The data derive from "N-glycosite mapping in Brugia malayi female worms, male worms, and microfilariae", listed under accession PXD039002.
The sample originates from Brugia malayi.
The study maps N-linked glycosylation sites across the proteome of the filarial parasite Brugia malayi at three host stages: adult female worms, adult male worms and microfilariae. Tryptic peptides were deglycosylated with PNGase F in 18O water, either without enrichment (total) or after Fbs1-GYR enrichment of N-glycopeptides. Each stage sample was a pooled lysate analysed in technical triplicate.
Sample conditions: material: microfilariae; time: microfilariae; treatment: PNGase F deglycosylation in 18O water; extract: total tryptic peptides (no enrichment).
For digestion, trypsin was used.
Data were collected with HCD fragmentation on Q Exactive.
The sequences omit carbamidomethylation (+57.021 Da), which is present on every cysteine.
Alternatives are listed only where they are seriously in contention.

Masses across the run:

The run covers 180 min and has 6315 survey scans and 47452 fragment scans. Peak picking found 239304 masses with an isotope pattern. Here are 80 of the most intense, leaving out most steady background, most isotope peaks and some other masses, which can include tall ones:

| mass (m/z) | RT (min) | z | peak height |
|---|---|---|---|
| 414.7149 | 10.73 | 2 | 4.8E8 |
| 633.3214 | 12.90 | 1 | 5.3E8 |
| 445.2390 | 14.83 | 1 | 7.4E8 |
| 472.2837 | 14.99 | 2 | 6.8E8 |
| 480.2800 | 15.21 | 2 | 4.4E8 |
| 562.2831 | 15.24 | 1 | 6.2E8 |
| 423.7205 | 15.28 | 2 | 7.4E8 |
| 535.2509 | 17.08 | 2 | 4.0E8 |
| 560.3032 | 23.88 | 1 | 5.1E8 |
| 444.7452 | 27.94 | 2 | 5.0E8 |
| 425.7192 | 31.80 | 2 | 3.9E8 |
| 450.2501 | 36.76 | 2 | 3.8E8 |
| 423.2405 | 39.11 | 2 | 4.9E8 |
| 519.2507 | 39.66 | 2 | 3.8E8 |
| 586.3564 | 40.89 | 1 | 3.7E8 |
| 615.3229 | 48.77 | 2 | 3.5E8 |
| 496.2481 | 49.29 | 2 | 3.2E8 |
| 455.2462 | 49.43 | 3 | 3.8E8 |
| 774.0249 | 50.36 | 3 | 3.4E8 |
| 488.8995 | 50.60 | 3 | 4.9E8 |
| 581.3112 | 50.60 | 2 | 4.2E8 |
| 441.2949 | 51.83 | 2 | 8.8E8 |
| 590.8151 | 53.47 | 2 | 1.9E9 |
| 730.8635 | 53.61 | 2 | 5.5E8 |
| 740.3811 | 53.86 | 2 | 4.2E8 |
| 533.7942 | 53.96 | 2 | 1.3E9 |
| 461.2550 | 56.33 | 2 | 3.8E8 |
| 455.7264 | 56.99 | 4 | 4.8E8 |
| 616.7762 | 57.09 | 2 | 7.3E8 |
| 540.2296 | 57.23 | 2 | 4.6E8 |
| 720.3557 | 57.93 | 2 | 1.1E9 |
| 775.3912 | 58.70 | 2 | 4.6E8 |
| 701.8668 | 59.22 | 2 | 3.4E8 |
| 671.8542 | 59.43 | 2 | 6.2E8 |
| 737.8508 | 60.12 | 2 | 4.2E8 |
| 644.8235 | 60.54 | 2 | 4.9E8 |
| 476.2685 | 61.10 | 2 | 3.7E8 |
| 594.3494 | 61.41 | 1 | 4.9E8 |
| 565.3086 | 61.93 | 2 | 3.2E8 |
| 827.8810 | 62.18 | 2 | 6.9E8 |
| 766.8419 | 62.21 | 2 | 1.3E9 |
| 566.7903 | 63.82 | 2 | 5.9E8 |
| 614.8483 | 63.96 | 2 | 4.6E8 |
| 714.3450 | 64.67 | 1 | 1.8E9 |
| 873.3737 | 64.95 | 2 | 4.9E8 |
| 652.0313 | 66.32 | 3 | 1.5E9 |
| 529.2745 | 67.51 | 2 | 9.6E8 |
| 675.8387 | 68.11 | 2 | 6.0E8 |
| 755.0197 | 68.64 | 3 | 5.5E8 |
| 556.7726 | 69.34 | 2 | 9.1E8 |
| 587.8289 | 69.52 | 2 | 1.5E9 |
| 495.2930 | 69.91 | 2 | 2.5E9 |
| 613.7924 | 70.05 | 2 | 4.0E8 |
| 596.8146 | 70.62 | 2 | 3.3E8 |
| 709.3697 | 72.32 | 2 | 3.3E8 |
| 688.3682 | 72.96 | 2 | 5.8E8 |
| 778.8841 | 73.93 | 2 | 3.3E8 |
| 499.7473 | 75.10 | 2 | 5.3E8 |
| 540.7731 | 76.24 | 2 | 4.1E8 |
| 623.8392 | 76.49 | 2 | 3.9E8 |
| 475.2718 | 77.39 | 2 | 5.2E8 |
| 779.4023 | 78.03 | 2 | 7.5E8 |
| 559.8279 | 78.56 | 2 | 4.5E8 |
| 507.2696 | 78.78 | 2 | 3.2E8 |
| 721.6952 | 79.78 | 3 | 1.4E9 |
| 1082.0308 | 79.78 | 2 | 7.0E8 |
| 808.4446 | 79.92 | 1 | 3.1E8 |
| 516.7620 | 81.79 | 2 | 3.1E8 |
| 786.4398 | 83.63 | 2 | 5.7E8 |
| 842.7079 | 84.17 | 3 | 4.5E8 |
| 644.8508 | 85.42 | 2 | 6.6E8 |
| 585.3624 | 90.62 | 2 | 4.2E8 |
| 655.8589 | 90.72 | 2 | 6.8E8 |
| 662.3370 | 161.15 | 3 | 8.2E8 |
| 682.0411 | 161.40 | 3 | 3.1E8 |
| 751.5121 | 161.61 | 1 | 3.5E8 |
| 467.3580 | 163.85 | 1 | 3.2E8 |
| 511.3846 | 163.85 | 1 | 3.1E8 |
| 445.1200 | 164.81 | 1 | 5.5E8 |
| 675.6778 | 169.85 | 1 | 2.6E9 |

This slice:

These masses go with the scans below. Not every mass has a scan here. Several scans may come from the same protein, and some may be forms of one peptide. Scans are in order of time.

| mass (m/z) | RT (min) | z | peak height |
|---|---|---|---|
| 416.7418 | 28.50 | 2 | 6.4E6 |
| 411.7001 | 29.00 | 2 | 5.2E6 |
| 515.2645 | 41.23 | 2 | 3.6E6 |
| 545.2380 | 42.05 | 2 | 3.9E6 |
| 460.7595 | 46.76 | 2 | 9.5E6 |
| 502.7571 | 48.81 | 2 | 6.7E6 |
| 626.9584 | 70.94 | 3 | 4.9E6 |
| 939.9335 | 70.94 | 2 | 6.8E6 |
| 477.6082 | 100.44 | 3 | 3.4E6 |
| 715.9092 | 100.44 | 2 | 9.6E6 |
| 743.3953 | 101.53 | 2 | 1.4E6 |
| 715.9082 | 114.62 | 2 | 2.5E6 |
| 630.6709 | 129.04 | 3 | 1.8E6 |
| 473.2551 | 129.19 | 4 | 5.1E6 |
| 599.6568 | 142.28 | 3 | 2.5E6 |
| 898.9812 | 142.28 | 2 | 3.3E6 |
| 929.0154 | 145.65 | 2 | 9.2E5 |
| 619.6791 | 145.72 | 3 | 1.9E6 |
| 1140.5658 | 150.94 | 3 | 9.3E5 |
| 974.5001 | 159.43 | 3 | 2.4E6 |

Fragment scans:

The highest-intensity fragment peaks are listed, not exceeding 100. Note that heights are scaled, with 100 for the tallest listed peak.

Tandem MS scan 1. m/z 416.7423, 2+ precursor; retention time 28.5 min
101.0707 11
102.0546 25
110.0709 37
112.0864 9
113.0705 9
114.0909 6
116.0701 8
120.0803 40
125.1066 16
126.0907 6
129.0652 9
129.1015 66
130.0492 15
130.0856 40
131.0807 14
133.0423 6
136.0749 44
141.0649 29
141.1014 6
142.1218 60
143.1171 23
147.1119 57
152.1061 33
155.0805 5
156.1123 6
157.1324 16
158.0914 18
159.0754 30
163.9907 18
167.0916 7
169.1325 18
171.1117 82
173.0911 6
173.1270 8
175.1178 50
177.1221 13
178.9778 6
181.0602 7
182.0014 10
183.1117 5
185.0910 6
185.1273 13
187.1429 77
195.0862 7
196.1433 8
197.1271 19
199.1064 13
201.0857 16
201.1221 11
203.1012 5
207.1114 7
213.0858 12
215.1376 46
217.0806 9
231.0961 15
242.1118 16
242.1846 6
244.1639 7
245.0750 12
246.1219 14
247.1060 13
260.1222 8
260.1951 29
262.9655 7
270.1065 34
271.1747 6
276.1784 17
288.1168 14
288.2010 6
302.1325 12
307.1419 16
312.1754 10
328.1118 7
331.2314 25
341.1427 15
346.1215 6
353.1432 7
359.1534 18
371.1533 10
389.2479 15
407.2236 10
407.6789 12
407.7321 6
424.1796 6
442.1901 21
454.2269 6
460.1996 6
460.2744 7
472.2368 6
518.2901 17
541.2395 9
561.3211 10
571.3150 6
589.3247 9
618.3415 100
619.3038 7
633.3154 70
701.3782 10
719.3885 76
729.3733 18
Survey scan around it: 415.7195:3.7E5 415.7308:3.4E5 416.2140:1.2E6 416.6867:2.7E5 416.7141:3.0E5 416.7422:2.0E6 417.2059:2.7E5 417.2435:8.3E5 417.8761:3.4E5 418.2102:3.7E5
Peptide: LTGTEALK
Est. probability: 0.98
What each peak is: y6 (618.3415), a2 (187.1429), y7 (719.3885), y1-H2O (129.1015), y1 (147.1119), b2 (215.1376), y1-NH3 (130.0856), internal-GTE-H2O (270.1065), y2 (260.1951), y3 (331.2314), E immonium (102.0546), b2-H2O (197.1271), internal-GTEA (359.1534), internal-TGT-H2O (242.1118), internal-GTE (288.1168), internal-TEA (302.1325), y5 (561.3211), y7-H2O (701.3782), internal-TGT (260.1222), a3 (244.1639), y4 (460.2744), y2-H2O (242.1846), parent-H2O++ (407.7321)

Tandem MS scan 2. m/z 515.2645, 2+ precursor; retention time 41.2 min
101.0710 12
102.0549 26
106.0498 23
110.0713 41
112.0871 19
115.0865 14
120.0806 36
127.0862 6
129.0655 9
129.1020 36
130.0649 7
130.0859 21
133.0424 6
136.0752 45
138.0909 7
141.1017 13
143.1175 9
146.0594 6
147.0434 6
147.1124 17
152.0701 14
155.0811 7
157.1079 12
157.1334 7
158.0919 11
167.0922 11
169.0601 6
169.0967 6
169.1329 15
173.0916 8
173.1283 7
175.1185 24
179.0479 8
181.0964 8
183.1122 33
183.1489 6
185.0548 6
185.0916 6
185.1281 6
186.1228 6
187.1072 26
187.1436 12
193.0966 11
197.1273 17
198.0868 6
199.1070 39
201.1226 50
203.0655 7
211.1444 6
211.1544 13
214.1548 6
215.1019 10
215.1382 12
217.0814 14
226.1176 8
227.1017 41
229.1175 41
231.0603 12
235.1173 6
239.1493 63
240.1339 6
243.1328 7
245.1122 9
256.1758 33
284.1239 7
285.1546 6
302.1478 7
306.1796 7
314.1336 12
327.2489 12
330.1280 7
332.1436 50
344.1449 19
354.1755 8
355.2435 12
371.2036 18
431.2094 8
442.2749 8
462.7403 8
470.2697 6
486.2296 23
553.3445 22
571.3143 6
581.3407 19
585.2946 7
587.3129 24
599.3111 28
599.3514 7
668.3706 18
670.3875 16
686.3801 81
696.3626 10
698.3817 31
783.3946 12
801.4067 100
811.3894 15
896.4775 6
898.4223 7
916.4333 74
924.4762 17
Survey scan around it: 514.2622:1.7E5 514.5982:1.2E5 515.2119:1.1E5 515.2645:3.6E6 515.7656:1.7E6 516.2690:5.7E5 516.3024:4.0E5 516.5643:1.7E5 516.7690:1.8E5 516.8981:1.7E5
Peptide: IDDVRVPES
Est. probability: 0.99
What each peak is: y7 (801.4067), y6 (686.3801), y8 (916.4333), y3 (332.1436), a2 (201.1226), b2 (229.1175), b6 (698.3817), b5 (599.3111), E immonium (102.0549), y5 (587.3129), y1 (106.0498), internal-DDVR (486.2296), b3 (344.1449), R-NH3 immonium (112.0871), internal-DVR (371.2036), y6-H2O (668.3706), b8 (924.4762), a6 (670.3875), y2-H2O (217.0814), internal-VRV (355.2435), y7-H2O (783.3946), y3-H2O (314.1336), b8++ (462.7403), y4 (431.2094), internal-DDV (330.1280), y8-H2O (898.4223), a5 (571.3143), y5-H2O++ (285.1546), internal-DVRV (470.2697), a8 (896.4775)

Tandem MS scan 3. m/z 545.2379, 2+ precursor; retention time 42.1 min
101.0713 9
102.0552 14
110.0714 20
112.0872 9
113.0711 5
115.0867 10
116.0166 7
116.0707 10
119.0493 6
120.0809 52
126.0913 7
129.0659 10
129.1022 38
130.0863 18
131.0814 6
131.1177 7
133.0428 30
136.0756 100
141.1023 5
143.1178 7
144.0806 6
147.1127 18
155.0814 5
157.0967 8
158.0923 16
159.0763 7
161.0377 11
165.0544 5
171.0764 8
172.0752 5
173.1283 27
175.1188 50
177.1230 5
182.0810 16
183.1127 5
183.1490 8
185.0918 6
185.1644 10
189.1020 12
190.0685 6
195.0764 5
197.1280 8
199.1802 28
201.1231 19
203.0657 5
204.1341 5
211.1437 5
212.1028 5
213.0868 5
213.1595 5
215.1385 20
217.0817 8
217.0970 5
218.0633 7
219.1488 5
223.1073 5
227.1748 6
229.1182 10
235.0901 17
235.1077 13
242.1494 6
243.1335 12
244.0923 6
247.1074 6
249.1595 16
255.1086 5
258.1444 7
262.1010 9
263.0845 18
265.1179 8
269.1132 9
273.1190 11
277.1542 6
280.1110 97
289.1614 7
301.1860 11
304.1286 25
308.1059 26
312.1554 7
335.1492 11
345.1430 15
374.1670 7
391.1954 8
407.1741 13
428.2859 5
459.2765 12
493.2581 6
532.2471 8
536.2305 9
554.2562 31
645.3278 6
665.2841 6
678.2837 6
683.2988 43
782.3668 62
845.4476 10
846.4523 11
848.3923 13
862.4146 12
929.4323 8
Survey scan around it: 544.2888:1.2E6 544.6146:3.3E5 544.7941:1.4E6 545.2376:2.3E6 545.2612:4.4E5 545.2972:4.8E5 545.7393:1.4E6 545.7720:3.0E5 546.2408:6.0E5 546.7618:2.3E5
Peptide: CFVEYTDR
Est. probability: 0.99
What each peak is: Y immonium (136.0756), a2 (280.1110), y6 (782.3668), F immonium (120.0809), y1 (175.1188), y5 (683.2988), y4 (554.2562), a1 (133.0428), b2 (308.1059), internal-VE-CO (201.1231), y1-NH3 (158.0923), E immonium (102.0552), b3 (407.1741), y2-NH3 (273.1190), internal-VE (229.1182), parent-H2O++ (536.2305), R-NH3 immonium (112.0872), y3 (391.1954), internal-YT (265.1179), y7 (929.4323), internal-TD (217.0817), y3-NH3 (374.1670), y5-H2O (665.2841), internal-YT-H2O (247.1074)

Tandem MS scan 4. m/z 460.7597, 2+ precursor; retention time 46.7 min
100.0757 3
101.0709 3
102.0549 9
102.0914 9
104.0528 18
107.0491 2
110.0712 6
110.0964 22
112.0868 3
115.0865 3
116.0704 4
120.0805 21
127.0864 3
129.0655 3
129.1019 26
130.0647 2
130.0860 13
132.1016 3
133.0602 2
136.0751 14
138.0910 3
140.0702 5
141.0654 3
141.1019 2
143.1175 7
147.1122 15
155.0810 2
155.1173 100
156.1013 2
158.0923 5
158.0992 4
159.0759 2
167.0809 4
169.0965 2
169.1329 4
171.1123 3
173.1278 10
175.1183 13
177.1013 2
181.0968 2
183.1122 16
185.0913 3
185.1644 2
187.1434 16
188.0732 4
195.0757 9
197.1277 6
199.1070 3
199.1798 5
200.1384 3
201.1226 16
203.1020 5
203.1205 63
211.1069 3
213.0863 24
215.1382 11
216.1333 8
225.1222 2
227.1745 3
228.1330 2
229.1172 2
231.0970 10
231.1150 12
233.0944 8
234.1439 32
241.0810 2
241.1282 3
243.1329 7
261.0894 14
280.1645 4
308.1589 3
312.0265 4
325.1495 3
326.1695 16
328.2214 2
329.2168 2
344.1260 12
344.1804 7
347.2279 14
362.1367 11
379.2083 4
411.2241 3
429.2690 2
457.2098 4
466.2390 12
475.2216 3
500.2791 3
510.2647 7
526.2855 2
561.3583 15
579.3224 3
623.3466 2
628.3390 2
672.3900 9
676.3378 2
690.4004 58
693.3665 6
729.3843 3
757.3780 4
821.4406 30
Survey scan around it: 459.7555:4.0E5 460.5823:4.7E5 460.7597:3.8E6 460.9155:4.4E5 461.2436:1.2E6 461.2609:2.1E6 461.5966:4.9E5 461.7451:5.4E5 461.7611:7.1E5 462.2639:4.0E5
Peptide: VMETLLSK
Est. probability: 0.99
What each peak is: a2 (203.1205), y6 (690.4004), y2 (234.1439), y7 (821.4406), y1-H2O (129.1019), M immonium (104.0528), internal-ETL-H2O (326.1695), y1 (147.1122), y5 (561.3583), y3 (347.2279), y1-NH3 (130.0860), b2 (231.1150), internal-MET-H2O (344.1260), internal-MET (362.1367), E immonium (102.0549), y6-H2O (672.3900), y2-H2O (216.1333), internal-ETL (344.1804), internal-METL (475.2216), y7++ (411.2241), internal-TLL (328.2214), y3-H2O (329.2168)

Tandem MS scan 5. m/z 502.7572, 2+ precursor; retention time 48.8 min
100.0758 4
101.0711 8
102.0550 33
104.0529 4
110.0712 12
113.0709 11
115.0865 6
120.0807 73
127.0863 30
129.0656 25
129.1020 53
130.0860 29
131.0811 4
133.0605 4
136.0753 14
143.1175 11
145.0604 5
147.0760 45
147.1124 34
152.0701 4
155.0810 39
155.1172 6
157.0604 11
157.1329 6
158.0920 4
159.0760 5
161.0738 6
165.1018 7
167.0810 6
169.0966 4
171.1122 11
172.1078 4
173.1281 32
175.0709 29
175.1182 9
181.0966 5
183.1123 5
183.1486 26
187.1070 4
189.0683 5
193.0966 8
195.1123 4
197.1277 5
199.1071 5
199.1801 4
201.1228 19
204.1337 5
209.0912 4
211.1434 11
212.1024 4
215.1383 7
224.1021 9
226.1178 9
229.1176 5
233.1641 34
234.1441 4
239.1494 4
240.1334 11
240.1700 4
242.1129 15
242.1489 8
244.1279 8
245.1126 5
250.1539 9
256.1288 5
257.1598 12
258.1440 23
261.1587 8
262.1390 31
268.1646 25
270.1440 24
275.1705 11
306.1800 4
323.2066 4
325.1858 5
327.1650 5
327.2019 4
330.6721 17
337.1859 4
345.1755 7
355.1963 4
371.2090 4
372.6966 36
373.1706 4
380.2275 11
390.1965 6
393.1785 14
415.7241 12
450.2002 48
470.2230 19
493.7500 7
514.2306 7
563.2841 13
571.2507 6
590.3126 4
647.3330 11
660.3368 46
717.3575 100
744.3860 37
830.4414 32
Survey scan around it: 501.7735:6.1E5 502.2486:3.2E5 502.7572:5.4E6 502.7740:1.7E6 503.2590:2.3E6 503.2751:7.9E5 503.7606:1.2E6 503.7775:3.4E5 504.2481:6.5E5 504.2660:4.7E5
Peptide: SSLGPLGMDK
Est. probability: 0.99
What each peak is: y7 (717.3575), y1-H2O (129.1020), y4 (450.2002), y6 (660.3368), a2 (147.0760), y1 (147.1124), y8 (830.4414), y2 (262.1390), y1-NH3 (130.0860), b2 (175.0709), internal-LGP (268.1646), b3-H2O (270.1440), internal-SLG (258.1440), y6++ (330.6721), y3 (393.1785), y5 (563.2841), y8++ (415.7241), internal-SLG-H2O (240.1334), b2-H2O (157.0604), y2-H2O (244.1279), b4 (345.1755), internal-PLGMD (514.2306), parent-H2O++ (493.7500), b4-H2O (327.1650), y2-NH3 (245.1126), internal-GPLG (325.1858), M immonium (104.0529), internal-SLGP (355.1963)

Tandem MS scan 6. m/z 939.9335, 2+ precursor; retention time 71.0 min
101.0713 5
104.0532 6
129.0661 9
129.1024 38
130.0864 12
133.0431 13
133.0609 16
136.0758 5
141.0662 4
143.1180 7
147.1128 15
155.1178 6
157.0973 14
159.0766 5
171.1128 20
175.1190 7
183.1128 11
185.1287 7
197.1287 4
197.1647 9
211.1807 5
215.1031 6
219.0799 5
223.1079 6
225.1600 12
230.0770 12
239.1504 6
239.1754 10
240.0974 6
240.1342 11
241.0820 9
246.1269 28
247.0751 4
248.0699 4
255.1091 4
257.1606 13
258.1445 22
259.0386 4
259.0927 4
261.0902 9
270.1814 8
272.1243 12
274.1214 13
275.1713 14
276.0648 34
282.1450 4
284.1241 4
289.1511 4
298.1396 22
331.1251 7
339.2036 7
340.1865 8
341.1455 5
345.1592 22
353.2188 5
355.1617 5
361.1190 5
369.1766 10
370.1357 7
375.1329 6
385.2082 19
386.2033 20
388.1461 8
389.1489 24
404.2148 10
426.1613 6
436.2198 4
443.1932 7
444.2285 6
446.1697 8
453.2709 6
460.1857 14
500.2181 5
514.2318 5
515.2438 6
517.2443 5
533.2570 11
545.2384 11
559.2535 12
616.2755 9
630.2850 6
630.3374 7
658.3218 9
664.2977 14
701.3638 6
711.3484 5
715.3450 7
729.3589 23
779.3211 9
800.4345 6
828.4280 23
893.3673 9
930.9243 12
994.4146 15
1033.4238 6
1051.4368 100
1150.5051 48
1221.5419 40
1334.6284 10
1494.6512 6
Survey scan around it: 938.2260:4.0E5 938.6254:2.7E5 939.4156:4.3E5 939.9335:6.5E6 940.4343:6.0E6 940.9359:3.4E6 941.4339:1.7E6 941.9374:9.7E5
Peptide: LGVDCLAVGTNDMEEQK
Est. probability: 0.99
What each peak is: y9 (1051.4368), y10 (1150.5051), y11 (1221.5419), y1-H2O (129.1024), internal-DC (276.0648), internal-CL-CO (246.1269), internal-DCL (389.1489), b7 (729.3589), b8 (828.4280), y2-NH3 (258.1445), internal-CLA (345.1592), b2 (171.1128), y3-H2O (386.2033), b4 (385.2082), y1 (147.1128), y8 (994.4146), y2 (275.1713), y5 (664.2977), internal-GV (157.0973), internal-DCLA (460.1857), internal-CL (274.1214), C(cam) immonium (133.0431), y2-H2O (257.1606), parent-H2O++ (930.9243), internal-ND (230.0770), y1-NH3 (130.0864), internal-GVD (272.1243), y4 (533.2570), b5 (545.2384), y12 (1334.6284), y3 (404.2148), y7 (893.3673), internal-ME (261.0902), b6 (658.3218), internal-EE-H2O (241.0820), y6 (779.3211), internal-GTND (388.1461), b3 (270.1814), a2 (143.1180), internal-LA (185.1287), internal-TND (331.1251), y4-H2O (515.2438), internal-VDC (375.1329), y9-H2O (1033.4238), a8 (800.4345), M immonium (104.0532), a7 (701.3638), y13 (1494.6512), internal-VD (215.1031), internal-CLAV (444.2285), b7-H2O (711.3484), internal-GT (159.0766), internal-DM-CO (219.0799), internal-NDM (361.1190), Q immonium (101.0713), a5 (517.2443), internal-DM (247.0751), internal-EE (259.0927), internal-GT-H2O (141.0662), internal-DC-CO (248.0699)

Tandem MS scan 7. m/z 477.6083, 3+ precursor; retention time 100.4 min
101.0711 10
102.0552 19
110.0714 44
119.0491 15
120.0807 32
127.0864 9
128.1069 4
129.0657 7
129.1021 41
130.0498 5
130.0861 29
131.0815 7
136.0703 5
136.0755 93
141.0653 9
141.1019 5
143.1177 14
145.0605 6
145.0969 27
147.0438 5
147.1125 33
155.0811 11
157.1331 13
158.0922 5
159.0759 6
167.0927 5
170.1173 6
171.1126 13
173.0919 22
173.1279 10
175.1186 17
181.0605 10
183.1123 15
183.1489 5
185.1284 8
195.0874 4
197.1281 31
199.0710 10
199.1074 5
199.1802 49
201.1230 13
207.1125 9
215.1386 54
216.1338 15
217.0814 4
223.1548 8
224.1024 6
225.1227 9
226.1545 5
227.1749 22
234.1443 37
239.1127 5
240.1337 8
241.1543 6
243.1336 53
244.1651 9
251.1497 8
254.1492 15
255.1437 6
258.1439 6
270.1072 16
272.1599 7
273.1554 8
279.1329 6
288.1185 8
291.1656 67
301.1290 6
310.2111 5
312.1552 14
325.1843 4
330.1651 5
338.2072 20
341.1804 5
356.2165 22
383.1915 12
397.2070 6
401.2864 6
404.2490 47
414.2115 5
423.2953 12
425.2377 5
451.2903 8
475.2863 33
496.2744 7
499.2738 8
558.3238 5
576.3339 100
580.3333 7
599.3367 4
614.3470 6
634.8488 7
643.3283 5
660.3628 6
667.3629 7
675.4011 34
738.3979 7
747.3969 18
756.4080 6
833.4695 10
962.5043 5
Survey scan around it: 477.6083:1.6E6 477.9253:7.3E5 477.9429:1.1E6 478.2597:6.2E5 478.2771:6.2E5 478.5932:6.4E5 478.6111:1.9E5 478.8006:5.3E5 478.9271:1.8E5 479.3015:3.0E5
Peptide: ELLIESAVTALGSK
Est. probability: 0.99
What each peak is: y6 (576.3339), y3 (291.1656), a2 (215.1386), b2 (243.1336), internal-LL-CO (199.1802), y4 (404.2490), y1-H2O (129.1021), y2 (234.1443), y7 (675.4011), y1 (147.1125), y5 (475.2863), y1-NH3 (130.0861), internal-TA-CO (145.0969), b3 (356.2165), internal-LL (227.1749), internal-TA (173.0919), y7++ (338.2072), a1 (102.0552), internal-ESA-H2O (270.1072), y2-H2O (216.1338), internal-AVT-H2O (254.1492), internal-VT-H2O (183.1123), internal-IES-H2O (312.1552), internal-AV-CO (143.1177), internal-AL-CO (157.1331), internal-AV (171.1126), internal-VT (201.1230), internal-TA-H2O (155.0811), internal-ES-H2O (199.0710), y9 (833.4695), internal-VT-CO (173.1279), internal-SA-H2O (141.0653), b2-H2O (225.1227), internal-AL (185.1284), b4-H2O (451.2903), internal-SAV-H2O (240.1337), internal-ESA (288.1185), y3-H2O (273.1554), b5-H2O (580.3333), internal-SA-CO (131.0815), b7-H2O (738.3979), b6-H2O (667.3629), internal-AVT (272.1599), internal-SAV (258.1439), internal-GS (145.0605), b7 (756.4080), internal-SA (159.0759), y10 (962.5043), internal-IES (330.1651), y6-H2O (558.3238), internal-ES (217.0814)

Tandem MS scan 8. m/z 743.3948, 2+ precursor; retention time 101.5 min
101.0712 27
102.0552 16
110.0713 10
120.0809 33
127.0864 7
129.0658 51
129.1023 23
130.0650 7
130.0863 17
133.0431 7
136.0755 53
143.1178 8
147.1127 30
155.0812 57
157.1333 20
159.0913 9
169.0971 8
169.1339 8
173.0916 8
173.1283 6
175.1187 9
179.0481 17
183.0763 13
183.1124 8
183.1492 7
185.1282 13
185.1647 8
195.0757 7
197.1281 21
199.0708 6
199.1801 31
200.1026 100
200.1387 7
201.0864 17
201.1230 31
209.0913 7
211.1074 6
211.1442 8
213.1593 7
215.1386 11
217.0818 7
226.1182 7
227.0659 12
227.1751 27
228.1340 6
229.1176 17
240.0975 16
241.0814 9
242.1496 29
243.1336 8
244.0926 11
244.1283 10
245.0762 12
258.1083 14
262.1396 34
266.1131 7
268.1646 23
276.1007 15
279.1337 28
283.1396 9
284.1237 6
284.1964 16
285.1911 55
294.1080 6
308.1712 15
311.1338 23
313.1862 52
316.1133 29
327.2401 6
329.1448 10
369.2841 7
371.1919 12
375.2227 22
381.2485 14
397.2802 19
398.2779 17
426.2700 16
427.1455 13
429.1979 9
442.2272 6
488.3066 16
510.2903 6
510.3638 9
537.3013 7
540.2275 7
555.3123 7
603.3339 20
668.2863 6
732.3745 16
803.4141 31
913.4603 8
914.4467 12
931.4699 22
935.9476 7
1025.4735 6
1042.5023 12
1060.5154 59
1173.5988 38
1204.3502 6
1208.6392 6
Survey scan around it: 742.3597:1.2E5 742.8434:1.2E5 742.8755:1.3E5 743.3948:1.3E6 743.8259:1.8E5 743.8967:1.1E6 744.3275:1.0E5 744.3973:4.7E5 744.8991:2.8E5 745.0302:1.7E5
Peptide: AGALLEQAEDLLDK
Est. probability: 0.99
What each peak is: b3 (200.1026), y9 (1060.5154), a4 (285.1911), b4 (313.1862), b2 (129.0658), y10 (1173.5988), y2 (262.1396), y7 (803.4141), y1 (147.1127), internal-GAL (242.1496), internal-AED (316.1133), a2 (101.0712), internal-EQA-H2O (311.1338), y1-H2O (129.1023), y8 (931.4699), y3 (375.2227), y5 (603.3339), a5 (398.2779), y1-NH3 (130.0863), b5 (426.2700), y4 (488.3066), E immonium (102.0552), y6 (732.3745), y8-NH3 (914.4467), y9-H2O (1042.5023), internal-LEQ (371.1919), y2-H2O (244.1283), internal-EQA (329.1448), internal-AEDL (429.1979), y8-H2O (913.4603), b6-H2O (537.3013), b6 (555.3123), internal-LEQA (442.2272)

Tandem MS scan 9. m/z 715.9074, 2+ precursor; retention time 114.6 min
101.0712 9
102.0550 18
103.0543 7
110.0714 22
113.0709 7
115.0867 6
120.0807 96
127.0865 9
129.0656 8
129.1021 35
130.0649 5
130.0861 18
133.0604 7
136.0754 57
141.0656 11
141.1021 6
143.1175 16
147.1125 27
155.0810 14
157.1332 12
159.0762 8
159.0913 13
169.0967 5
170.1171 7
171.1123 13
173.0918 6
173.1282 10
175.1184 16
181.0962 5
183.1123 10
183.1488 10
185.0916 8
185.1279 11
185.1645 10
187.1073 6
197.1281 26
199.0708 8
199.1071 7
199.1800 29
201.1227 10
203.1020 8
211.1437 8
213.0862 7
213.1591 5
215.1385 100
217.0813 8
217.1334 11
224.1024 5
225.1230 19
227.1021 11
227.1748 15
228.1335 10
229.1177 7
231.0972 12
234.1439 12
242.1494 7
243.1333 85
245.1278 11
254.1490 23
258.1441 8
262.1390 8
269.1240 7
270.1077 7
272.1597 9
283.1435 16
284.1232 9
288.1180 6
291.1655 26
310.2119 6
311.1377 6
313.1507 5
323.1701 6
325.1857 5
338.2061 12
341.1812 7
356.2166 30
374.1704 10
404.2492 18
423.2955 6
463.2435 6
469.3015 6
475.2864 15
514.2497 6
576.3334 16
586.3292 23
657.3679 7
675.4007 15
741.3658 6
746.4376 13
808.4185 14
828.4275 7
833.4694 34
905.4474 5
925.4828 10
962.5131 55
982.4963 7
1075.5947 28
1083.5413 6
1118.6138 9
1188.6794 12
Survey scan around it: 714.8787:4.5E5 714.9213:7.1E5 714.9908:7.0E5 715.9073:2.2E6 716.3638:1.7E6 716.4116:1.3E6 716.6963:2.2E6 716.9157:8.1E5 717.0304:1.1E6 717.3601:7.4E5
The same neutral mass as scan 7, at another charge, but 14 min later. Recurring here: scan 7's y3, y4, y5, y6, y7, y7++, y9 and y10.
Peptide: ELLIESAVTALGSK
Est. probability: 0.99
What each peak is: a2 (215.1385), b2 (243.1333), y10 (962.5131), y1-H2O (129.1021), y9 (833.4694), b3 (356.2166), y11 (1075.5947), y1 (147.1125), y3 (291.1655), y12-NH3++ (586.3292), internal-AVT-H2O (254.1490), b2-H2O (225.1230), y4 (404.2492), a1 (102.0550), y1-NH3 (130.0861), y6 (576.3334), y5 (475.2864), y7 (675.4007), y8 (746.4376), y7++ (338.2061), y2 (234.1439), y12 (1188.6794), internal-AVT (272.1597), internal-SAV (258.1441), internal-ALG (242.1494), internal-ESA-H2O (270.1077), b4 (469.3015), internal-ESA (288.1180)

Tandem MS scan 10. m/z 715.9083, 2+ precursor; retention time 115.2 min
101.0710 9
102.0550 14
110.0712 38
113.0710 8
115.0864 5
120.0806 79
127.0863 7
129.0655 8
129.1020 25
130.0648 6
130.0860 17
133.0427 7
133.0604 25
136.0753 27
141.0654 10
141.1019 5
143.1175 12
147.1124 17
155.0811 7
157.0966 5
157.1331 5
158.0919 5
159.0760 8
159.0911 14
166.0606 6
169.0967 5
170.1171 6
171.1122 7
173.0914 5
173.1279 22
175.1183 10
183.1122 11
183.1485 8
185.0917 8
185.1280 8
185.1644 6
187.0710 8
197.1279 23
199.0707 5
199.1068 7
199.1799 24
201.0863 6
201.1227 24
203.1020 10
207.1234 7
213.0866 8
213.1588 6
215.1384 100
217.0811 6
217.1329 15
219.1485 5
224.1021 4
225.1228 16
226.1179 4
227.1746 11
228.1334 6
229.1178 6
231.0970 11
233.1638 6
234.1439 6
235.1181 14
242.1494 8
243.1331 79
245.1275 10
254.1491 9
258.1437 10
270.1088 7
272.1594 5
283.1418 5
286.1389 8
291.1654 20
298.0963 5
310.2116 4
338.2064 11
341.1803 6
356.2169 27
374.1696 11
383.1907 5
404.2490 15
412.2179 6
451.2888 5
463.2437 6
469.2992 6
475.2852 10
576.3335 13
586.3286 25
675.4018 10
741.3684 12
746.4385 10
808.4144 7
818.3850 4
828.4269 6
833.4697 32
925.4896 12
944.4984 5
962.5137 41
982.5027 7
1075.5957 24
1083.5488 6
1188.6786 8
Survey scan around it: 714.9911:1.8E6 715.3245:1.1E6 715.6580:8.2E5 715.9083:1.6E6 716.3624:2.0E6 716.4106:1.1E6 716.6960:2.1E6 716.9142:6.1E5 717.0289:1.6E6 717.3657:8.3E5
The same neutral mass as scan 7, at another charge, but 15 min later. The peaks in common include scan 7's y3, y4, y5, y6, y7, y7++, y9 and y10.
Peptide: ELLIESAVTALGSK
Est. probability: 0.99
What each peak is: a2 (215.1384), b2 (243.1331), y10 (962.5137), y9 (833.4697), b3 (356.2169), y1-H2O (129.1020), y12-NH3++ (586.3286), y11 (1075.5957), y3 (291.1654), y1-NH3 (130.0860), y1 (147.1124), b2-H2O (225.1228), y4 (404.2490), a1 (102.0550), y6 (576.3335), y7++ (338.2064), y7 (675.4018), y8 (746.4385), y5 (475.2852), internal-SAV (258.1437), internal-AVT-H2O (254.1491), y12 (1188.6786), internal-ALG (242.1494), y2 (234.1439), b4 (469.2992), internal-AVT (272.1594), y10-H2O (944.4984), b4-H2O (451.2888)

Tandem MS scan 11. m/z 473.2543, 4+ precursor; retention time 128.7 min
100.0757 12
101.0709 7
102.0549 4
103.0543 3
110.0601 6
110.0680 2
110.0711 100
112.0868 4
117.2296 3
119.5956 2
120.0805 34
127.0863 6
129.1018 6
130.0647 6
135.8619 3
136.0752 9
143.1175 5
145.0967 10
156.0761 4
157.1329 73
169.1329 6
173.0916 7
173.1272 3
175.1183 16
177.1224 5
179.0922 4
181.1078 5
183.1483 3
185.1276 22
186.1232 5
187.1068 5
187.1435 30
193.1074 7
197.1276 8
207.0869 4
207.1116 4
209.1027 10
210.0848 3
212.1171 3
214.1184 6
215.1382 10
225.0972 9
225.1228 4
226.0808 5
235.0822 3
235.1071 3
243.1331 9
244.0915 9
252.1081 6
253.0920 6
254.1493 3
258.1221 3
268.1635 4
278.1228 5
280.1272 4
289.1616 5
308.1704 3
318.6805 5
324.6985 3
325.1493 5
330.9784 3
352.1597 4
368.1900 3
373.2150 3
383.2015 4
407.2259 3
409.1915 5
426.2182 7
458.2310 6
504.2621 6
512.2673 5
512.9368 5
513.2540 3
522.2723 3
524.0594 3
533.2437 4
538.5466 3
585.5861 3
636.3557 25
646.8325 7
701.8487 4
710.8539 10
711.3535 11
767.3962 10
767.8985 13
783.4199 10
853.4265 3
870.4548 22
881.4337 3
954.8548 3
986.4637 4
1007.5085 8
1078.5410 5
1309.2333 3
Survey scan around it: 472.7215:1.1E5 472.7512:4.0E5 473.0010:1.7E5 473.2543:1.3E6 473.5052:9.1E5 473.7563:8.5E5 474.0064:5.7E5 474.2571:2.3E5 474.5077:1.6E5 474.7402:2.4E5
Peptide: ALATLENVAHSFPIHNR
Est. probability: 0.99
What each peak is: H immonium (110.0711), a2 (157.1329), F immonium (120.0805), internal-TL-CO (187.1435), y5 (636.3557), y7 (870.4548), b2 (185.1276), y1 (175.1183), y13++ isotope (767.8985), y12++ isotope (711.3535), internal-AT-CO (145.0967), internal-TL (215.1382), y6 (783.4199), y12++ (710.8539), y13++ (767.3962), internal-AH (209.1027), internal-EN (244.0915), internal-LE (243.1331), internal-HS (225.0972), y8 (1007.5085), internal-TL-H2O (197.1276), y3 (426.2182), internal-AT (173.0916), internal-NV (214.1184), y8++ (504.2621), internal-HN (252.1081), internal-AH-CO (181.1078), internal-NV-CO (186.1232), y9 (1078.5410), internal-EN-H2O (226.0808), y2 (289.1616), y5++ (318.6805), y3-NH3 (409.1915), internal-HS-H2O (207.0869), y12-H2O++ (701.8487), R-NH3 immonium (112.0868), E immonium (102.0549), internal-LE-H2O (225.1228), internal-SF-CO (207.1116), internal-SF (235.1071), y4-NH3 (522.2723), internal-VAH (308.1704)

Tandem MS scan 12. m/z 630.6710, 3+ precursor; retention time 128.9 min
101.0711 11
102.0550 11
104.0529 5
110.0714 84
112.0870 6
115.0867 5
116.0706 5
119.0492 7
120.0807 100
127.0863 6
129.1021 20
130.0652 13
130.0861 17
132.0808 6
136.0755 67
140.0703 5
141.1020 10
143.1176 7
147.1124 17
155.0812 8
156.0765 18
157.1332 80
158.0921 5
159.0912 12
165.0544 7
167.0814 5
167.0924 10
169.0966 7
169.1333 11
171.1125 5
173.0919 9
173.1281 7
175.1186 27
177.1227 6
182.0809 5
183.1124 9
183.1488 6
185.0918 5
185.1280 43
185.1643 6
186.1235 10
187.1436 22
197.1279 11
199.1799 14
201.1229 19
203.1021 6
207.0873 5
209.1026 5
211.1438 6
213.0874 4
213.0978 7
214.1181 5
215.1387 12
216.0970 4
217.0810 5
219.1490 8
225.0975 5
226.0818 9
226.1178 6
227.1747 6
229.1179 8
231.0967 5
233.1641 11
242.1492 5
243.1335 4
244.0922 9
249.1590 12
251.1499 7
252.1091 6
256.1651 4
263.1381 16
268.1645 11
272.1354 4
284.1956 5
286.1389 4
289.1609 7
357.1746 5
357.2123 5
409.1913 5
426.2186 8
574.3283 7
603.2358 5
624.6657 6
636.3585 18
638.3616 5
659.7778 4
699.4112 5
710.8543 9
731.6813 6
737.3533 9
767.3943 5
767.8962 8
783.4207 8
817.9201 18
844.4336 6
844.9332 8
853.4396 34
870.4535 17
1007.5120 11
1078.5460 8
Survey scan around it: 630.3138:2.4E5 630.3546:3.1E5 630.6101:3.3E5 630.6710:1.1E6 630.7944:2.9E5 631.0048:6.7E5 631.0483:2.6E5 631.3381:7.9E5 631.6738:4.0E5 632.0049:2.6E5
Same neutral mass as scan 11, in a different charge state and at about the same time. Shared peaks include that scan's y3, y5, y6, y7, y8, y9, y12++ and y13++.
Peptide: ALATLENVAHSFPIHNR
Est. probability: 0.99
What each peak is: F immonium (120.0807), H immonium (110.0714), a2 (157.1332), b2 (185.1280), y15++ (853.4396), y1 (175.1186), internal-TL-CO (187.1436), y5 (636.3585), y14++ (817.9201), y7 (870.4535), internal-TL (215.1387), internal-TL-H2O (197.1279), y8 (1007.5120), E immonium (102.0550), internal-NV-CO (186.1235), internal-AT (173.0919), internal-EN (244.0922), y12++ (710.8543), internal-EN-H2O (226.0818), y6 (783.4207), y9 (1078.5460), y3 (426.2186), internal-AT-H2O (155.0812), y13++ isotope (767.8962), y15-NH3++ (844.9332), y2 (289.1609), internal-IH (251.1499), internal-VA-CO (143.1176), parent-H2O+++ (624.6657), y15-H2O++ (844.4336), internal-PI-CO (183.1488), internal-PI (211.1438), R-NH3 immonium (112.0870), internal-HN (252.1091), internal-NV (214.1181), b4 (357.2123), y1-NH3 (158.0921), y13++ (767.3943), internal-AH (209.1026), internal-HS-H2O (207.0873), internal-HS (225.0975), internal-LEN (357.1746), internal-VA (171.1125), y3-NH3 (409.1913), internal-EN-CO (216.0970), internal-LE (243.1335), y2-NH3 (272.1354), b3 (256.1651)

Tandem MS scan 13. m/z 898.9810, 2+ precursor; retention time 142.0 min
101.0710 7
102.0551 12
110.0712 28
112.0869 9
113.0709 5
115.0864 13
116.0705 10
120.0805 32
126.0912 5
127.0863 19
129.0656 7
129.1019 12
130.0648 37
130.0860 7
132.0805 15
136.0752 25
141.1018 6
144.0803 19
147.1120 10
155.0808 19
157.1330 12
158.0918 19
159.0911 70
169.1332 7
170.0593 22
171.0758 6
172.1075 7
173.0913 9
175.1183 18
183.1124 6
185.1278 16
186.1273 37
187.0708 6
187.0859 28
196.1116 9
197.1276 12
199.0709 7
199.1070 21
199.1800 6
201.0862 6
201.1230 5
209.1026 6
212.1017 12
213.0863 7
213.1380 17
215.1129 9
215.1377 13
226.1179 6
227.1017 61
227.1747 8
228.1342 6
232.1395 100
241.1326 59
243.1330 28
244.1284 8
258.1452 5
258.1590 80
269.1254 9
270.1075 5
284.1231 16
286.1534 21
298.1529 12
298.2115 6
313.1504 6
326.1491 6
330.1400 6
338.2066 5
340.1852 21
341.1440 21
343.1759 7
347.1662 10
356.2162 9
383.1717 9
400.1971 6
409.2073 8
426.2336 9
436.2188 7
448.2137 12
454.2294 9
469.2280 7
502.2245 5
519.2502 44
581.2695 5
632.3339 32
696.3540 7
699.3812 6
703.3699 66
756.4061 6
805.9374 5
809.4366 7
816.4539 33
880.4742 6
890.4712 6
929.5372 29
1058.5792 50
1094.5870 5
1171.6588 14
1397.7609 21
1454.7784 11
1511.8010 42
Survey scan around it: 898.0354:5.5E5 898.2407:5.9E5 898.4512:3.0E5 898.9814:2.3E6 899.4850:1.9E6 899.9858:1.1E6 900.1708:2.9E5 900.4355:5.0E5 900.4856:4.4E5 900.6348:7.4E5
Peptide: WVGGPEIELIAIATDGR
Est. probability: 0.99
What each peak is: y2 (232.1395), a2 (258.1590), W immonium (159.0911), y7 (703.3699), internal-PE (227.1017), y10 (1058.5792), y5 (519.2502), y15 (1511.8010), y8 (816.4539), y6 (632.3339), y9 (929.5372), internal-EI (243.1330), y13 (1397.7609), internal-GGPE (341.1440), internal-PE-CO (199.1070), internal-PEI (340.1852), b2 (286.1534), internal-GP-CO (127.0863), internal-GP (155.0808), y1-NH3 (158.0918), y1 (175.1183), internal-GPE (284.1231), internal-IA (185.1278), y11 (1171.6588), internal-EI-CO (215.1377), y4 (448.2137), internal-IA-CO (157.1330), E immonium (102.0551), internal-GGP (212.1017), y14 (1454.7784), y3 (347.1662), internal-IEL (356.2162), internal-AT (173.0913), y2-NH3 (215.1129), R-NH3 immonium (112.0869), internal-LI (227.1747), b3 (343.1759), internal-PEIE (469.2280), y13++ (699.3812), parent-NH3++ (890.4712), b4 (400.1971), internal-LI-CO (199.1800), internal-LIA (298.2115), y3-NH3 (330.1400), y15++ (756.4061), internal-IEL-H2O (338.2066), y5-NH3 (502.2245), b10 (1094.5870), y16++ (805.9374)

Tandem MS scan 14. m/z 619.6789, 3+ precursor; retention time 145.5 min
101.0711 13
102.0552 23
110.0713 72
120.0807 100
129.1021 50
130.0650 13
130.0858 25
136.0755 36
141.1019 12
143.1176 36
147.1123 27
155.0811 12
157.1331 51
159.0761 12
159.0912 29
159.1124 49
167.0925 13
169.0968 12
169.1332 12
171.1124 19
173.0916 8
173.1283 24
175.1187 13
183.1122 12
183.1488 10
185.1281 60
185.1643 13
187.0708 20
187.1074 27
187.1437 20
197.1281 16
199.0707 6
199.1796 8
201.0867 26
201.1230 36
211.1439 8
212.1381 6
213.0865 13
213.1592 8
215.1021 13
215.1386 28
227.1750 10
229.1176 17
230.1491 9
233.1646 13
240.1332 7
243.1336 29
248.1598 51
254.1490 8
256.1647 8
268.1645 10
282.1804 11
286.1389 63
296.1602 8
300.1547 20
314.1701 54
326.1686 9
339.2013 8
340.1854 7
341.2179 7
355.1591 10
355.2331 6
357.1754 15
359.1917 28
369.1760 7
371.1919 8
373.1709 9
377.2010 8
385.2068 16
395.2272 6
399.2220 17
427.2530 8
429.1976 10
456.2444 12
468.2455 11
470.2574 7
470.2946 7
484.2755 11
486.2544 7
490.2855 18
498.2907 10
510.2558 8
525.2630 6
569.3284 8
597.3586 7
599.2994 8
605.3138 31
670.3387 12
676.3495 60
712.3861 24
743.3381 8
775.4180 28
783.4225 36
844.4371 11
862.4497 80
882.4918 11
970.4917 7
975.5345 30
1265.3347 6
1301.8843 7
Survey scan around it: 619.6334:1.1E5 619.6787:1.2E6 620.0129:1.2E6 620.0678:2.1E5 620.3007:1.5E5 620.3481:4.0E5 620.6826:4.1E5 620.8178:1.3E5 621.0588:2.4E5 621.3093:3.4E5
Peptide: LAEIAVDAVLSVADLETK
Est. probability: 0.99
What each peak is: y8 (862.4497), internal-AVD (286.1389), y6 (676.3495), b2 (185.1281), b3 (314.1701), y2 (248.1598), a2 (157.1331), y1-H2O (129.1021), b8 (783.4225), y5 (605.3138), y9 (975.5345), y3-H2O (359.1917), y7 (775.4180), y1 (147.1123), y1-NH3 (130.0858), b7 (712.3861), E immonium (102.0552), internal-ADL (300.1547), y4 (490.2855), internal-IAVD (399.2220), internal-AEIA (385.2068), internal-AVDA (357.1754), y8-H2O (844.4371), b9 (882.4918), b5 (498.2907), internal-ADLE (429.1976), y2-H2O (230.1491), internal-SVAD (373.1709), b3-H2O (296.1602), y3 (377.2010), b4 (427.2530), b6 (597.3586), a5 (470.2946)

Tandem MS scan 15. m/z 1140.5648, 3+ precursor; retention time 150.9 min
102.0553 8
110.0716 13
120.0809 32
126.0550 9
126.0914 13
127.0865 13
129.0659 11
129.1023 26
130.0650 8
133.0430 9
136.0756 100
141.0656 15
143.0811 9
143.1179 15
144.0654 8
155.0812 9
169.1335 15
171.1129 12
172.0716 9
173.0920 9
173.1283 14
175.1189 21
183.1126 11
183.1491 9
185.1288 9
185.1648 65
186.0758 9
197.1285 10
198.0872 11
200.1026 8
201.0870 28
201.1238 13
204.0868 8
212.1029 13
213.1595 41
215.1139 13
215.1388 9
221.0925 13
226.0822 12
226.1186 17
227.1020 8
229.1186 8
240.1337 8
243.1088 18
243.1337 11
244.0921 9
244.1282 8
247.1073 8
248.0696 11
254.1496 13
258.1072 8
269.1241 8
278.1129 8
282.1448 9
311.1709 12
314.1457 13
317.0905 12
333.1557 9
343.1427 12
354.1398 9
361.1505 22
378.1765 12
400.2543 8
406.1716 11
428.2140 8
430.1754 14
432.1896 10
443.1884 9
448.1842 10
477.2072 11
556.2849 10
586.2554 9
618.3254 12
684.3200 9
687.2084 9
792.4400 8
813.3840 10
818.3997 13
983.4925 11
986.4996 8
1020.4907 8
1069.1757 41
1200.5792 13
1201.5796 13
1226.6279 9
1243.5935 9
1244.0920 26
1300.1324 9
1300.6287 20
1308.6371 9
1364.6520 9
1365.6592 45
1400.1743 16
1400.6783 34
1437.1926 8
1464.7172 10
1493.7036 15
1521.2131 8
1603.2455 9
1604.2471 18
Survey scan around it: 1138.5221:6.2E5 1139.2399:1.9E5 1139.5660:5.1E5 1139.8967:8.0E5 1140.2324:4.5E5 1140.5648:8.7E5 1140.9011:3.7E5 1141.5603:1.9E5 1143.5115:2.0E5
Peptide: IVYGGGAAEISCSLAVAEEADKIEGIEQYAFR via the M+3 peak
Est. probability: 0.90
What each peak is: Y immonium (136.0756), a2 (185.1648), b2 (213.1595), y25++ isotope (1400.6783), F immonium (120.0809), y22++ isotope (1244.0920), internal-ISC (361.1505), y1 (175.1189), y23++ isotope (1300.6287), internal-GGGA (243.1088), y25++ (1400.1743), b9 (818.3997), internal-ISC-H2O (343.1427), b7 (618.3254), y8 (983.4925), y4 (556.2849), y6 (813.3840), internal-CSLA (432.1896), internal-ISCS (448.1842), y22++ (1243.5935), y24++ (1364.6520), internal-GGG (172.0716), y23++ (1300.1324), C(cam) immonium (133.0430), E immonium (102.0553), y29++ (1521.2131), internal-YGG (278.1129), internal-GIEQ (428.2140), internal-GAA (200.1026)

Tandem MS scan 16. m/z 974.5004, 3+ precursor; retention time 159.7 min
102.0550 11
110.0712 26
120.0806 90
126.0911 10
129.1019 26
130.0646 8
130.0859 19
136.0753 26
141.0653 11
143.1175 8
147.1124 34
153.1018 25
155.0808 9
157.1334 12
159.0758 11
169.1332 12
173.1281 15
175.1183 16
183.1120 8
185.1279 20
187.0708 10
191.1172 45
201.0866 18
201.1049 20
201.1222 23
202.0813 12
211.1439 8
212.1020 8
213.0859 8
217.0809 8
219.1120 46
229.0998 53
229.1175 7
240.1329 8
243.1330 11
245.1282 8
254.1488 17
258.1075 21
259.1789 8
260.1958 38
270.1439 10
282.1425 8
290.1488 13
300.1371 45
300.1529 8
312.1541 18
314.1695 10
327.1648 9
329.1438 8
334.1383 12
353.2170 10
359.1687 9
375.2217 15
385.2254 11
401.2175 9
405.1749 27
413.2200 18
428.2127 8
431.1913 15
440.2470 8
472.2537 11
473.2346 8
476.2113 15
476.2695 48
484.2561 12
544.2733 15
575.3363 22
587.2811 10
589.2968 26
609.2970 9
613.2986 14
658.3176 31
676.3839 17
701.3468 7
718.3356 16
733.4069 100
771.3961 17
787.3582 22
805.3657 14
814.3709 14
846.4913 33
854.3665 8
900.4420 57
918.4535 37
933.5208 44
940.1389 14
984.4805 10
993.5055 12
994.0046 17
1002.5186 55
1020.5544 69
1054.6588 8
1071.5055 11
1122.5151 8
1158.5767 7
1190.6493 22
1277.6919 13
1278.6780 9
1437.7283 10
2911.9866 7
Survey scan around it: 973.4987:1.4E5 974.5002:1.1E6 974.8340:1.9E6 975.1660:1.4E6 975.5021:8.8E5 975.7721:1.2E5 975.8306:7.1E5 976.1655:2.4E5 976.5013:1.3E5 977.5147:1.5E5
Peptide: AFADALESIPMALAENSGLSSIGTVTDLK
Est. probability: 0.99
What each peak is: y7 (733.4069), F immonium (120.0806), y10 (1020.5544), b9-H2O (900.4420), y20++ (1002.5186), internal-PM (229.0998), y4 (476.2695), b2 (219.1120), internal-PMA (300.1371), a2 (191.1172), y9 (933.5208), y2 (260.1958), b9 (918.4535), y1 (147.1124), y8 (846.4913), b4 (405.1749), b6 (589.2968), y1-H2O (129.1019), internal-SI (201.1222), b8-H2O (787.3582), y12 (1190.6493), y5 (575.3363), internal-ADA (258.1075), internal-AL (185.1279), internal-PM-CO (201.1049), y1-NH3 (130.0859), internal-AE (201.0866), internal-IPMA (413.2200), y20-NH3++ (994.0046), y6 (676.3839), b7 (718.3356), internal-SI-CO (173.1281), y3 (375.2217), b5 (476.2113), b8 (805.3657), internal-PMALAE (613.2986), b3 (290.1488), y13 (1277.6919), internal-FAD (334.1383), internal-AL-CO (157.1334), internal-PMALA (484.2561), internal-NS (202.0813), y20-H2O++ (993.5055), internal-LE (243.1330), internal-GT-H2O (141.0653), internal-GT (159.0758), E immonium (102.0550), internal-ALE (314.1695), internal-AD (187.0708), internal-IP (211.1439), internal-DAL (300.1529), internal-LAEN (428.2127), internal-SI-H2O (183.1120), internal-ES (217.0809), y23-NH3++ (1158.5767), internal-DL (229.1175)

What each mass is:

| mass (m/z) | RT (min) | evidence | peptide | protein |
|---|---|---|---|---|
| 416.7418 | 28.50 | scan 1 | LTGTEALK | Bma-cct-5 |
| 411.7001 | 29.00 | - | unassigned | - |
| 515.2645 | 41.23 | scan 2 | IDDVRVPES | Bma-cct-5 |
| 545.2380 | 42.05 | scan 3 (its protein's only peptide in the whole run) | CFVEYTDR | Bm6373 (A0A0H5S3W5) (rests on one peptide) |
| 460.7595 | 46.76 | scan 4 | VMETLLSK | Bma-cct-5 |
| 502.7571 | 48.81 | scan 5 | SSLGPLGMDK | Bma-cct-5 |
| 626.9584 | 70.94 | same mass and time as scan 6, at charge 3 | LGVDCLAVGTNDMEEQK | Bma-cct-5 |
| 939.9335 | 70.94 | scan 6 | LGVDCLAVGTNDMEEQK | Bma-cct-5 |
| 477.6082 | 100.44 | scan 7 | ELLIESAVTALGSK | Bma-cct-5 |
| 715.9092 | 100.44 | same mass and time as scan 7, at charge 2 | ELLIESAVTALGSK | Bma-cct-5 |
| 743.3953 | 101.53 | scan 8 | AGALLEQAEDLLDK | Bma-cct-5 |
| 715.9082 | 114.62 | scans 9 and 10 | ELLIESAVTALGSK | Bma-cct-5 |
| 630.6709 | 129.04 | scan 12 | ALATLENVAHSFPIHNR | Bma-cct-5 |
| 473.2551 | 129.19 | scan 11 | ALATLENVAHSFPIHNR | Bma-cct-5 |
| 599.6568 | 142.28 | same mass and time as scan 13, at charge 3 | WVGGPEIELIAIATDGR | Bma-cct-5 |
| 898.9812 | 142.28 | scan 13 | WVGGPEIELIAIATDGR | Bma-cct-5 |
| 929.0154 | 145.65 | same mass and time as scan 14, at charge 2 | LAEIAVDAVLSVADLETK | Bma-cct-5 |
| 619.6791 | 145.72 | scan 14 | LAEIAVDAVLSVADLETK | Bma-cct-5 |
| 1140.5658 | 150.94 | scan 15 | IVYGGGAAEISCSLAVAEEADKIEGIEQYAFR via the M+3 peak | Bma-cct-5 |
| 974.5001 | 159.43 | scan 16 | AFADALESIPMALAENSGLSSIGTVTDLK | Bma-cct-5 |

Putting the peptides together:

- Scans 1, 2, 4, 5, 6, 7, 8, 9, 10, 11, 12, 13, 14, 15 and 16: 12 peptides of T-complex protein 1 subunit epsilon (Bma-cct-5, A0A4E9F855). These scans cover residues 31-38, 53-62, 116-129, 147-177, 186-203, 325-341, 419-479, 490-514 and 531-539 of its 539 residues.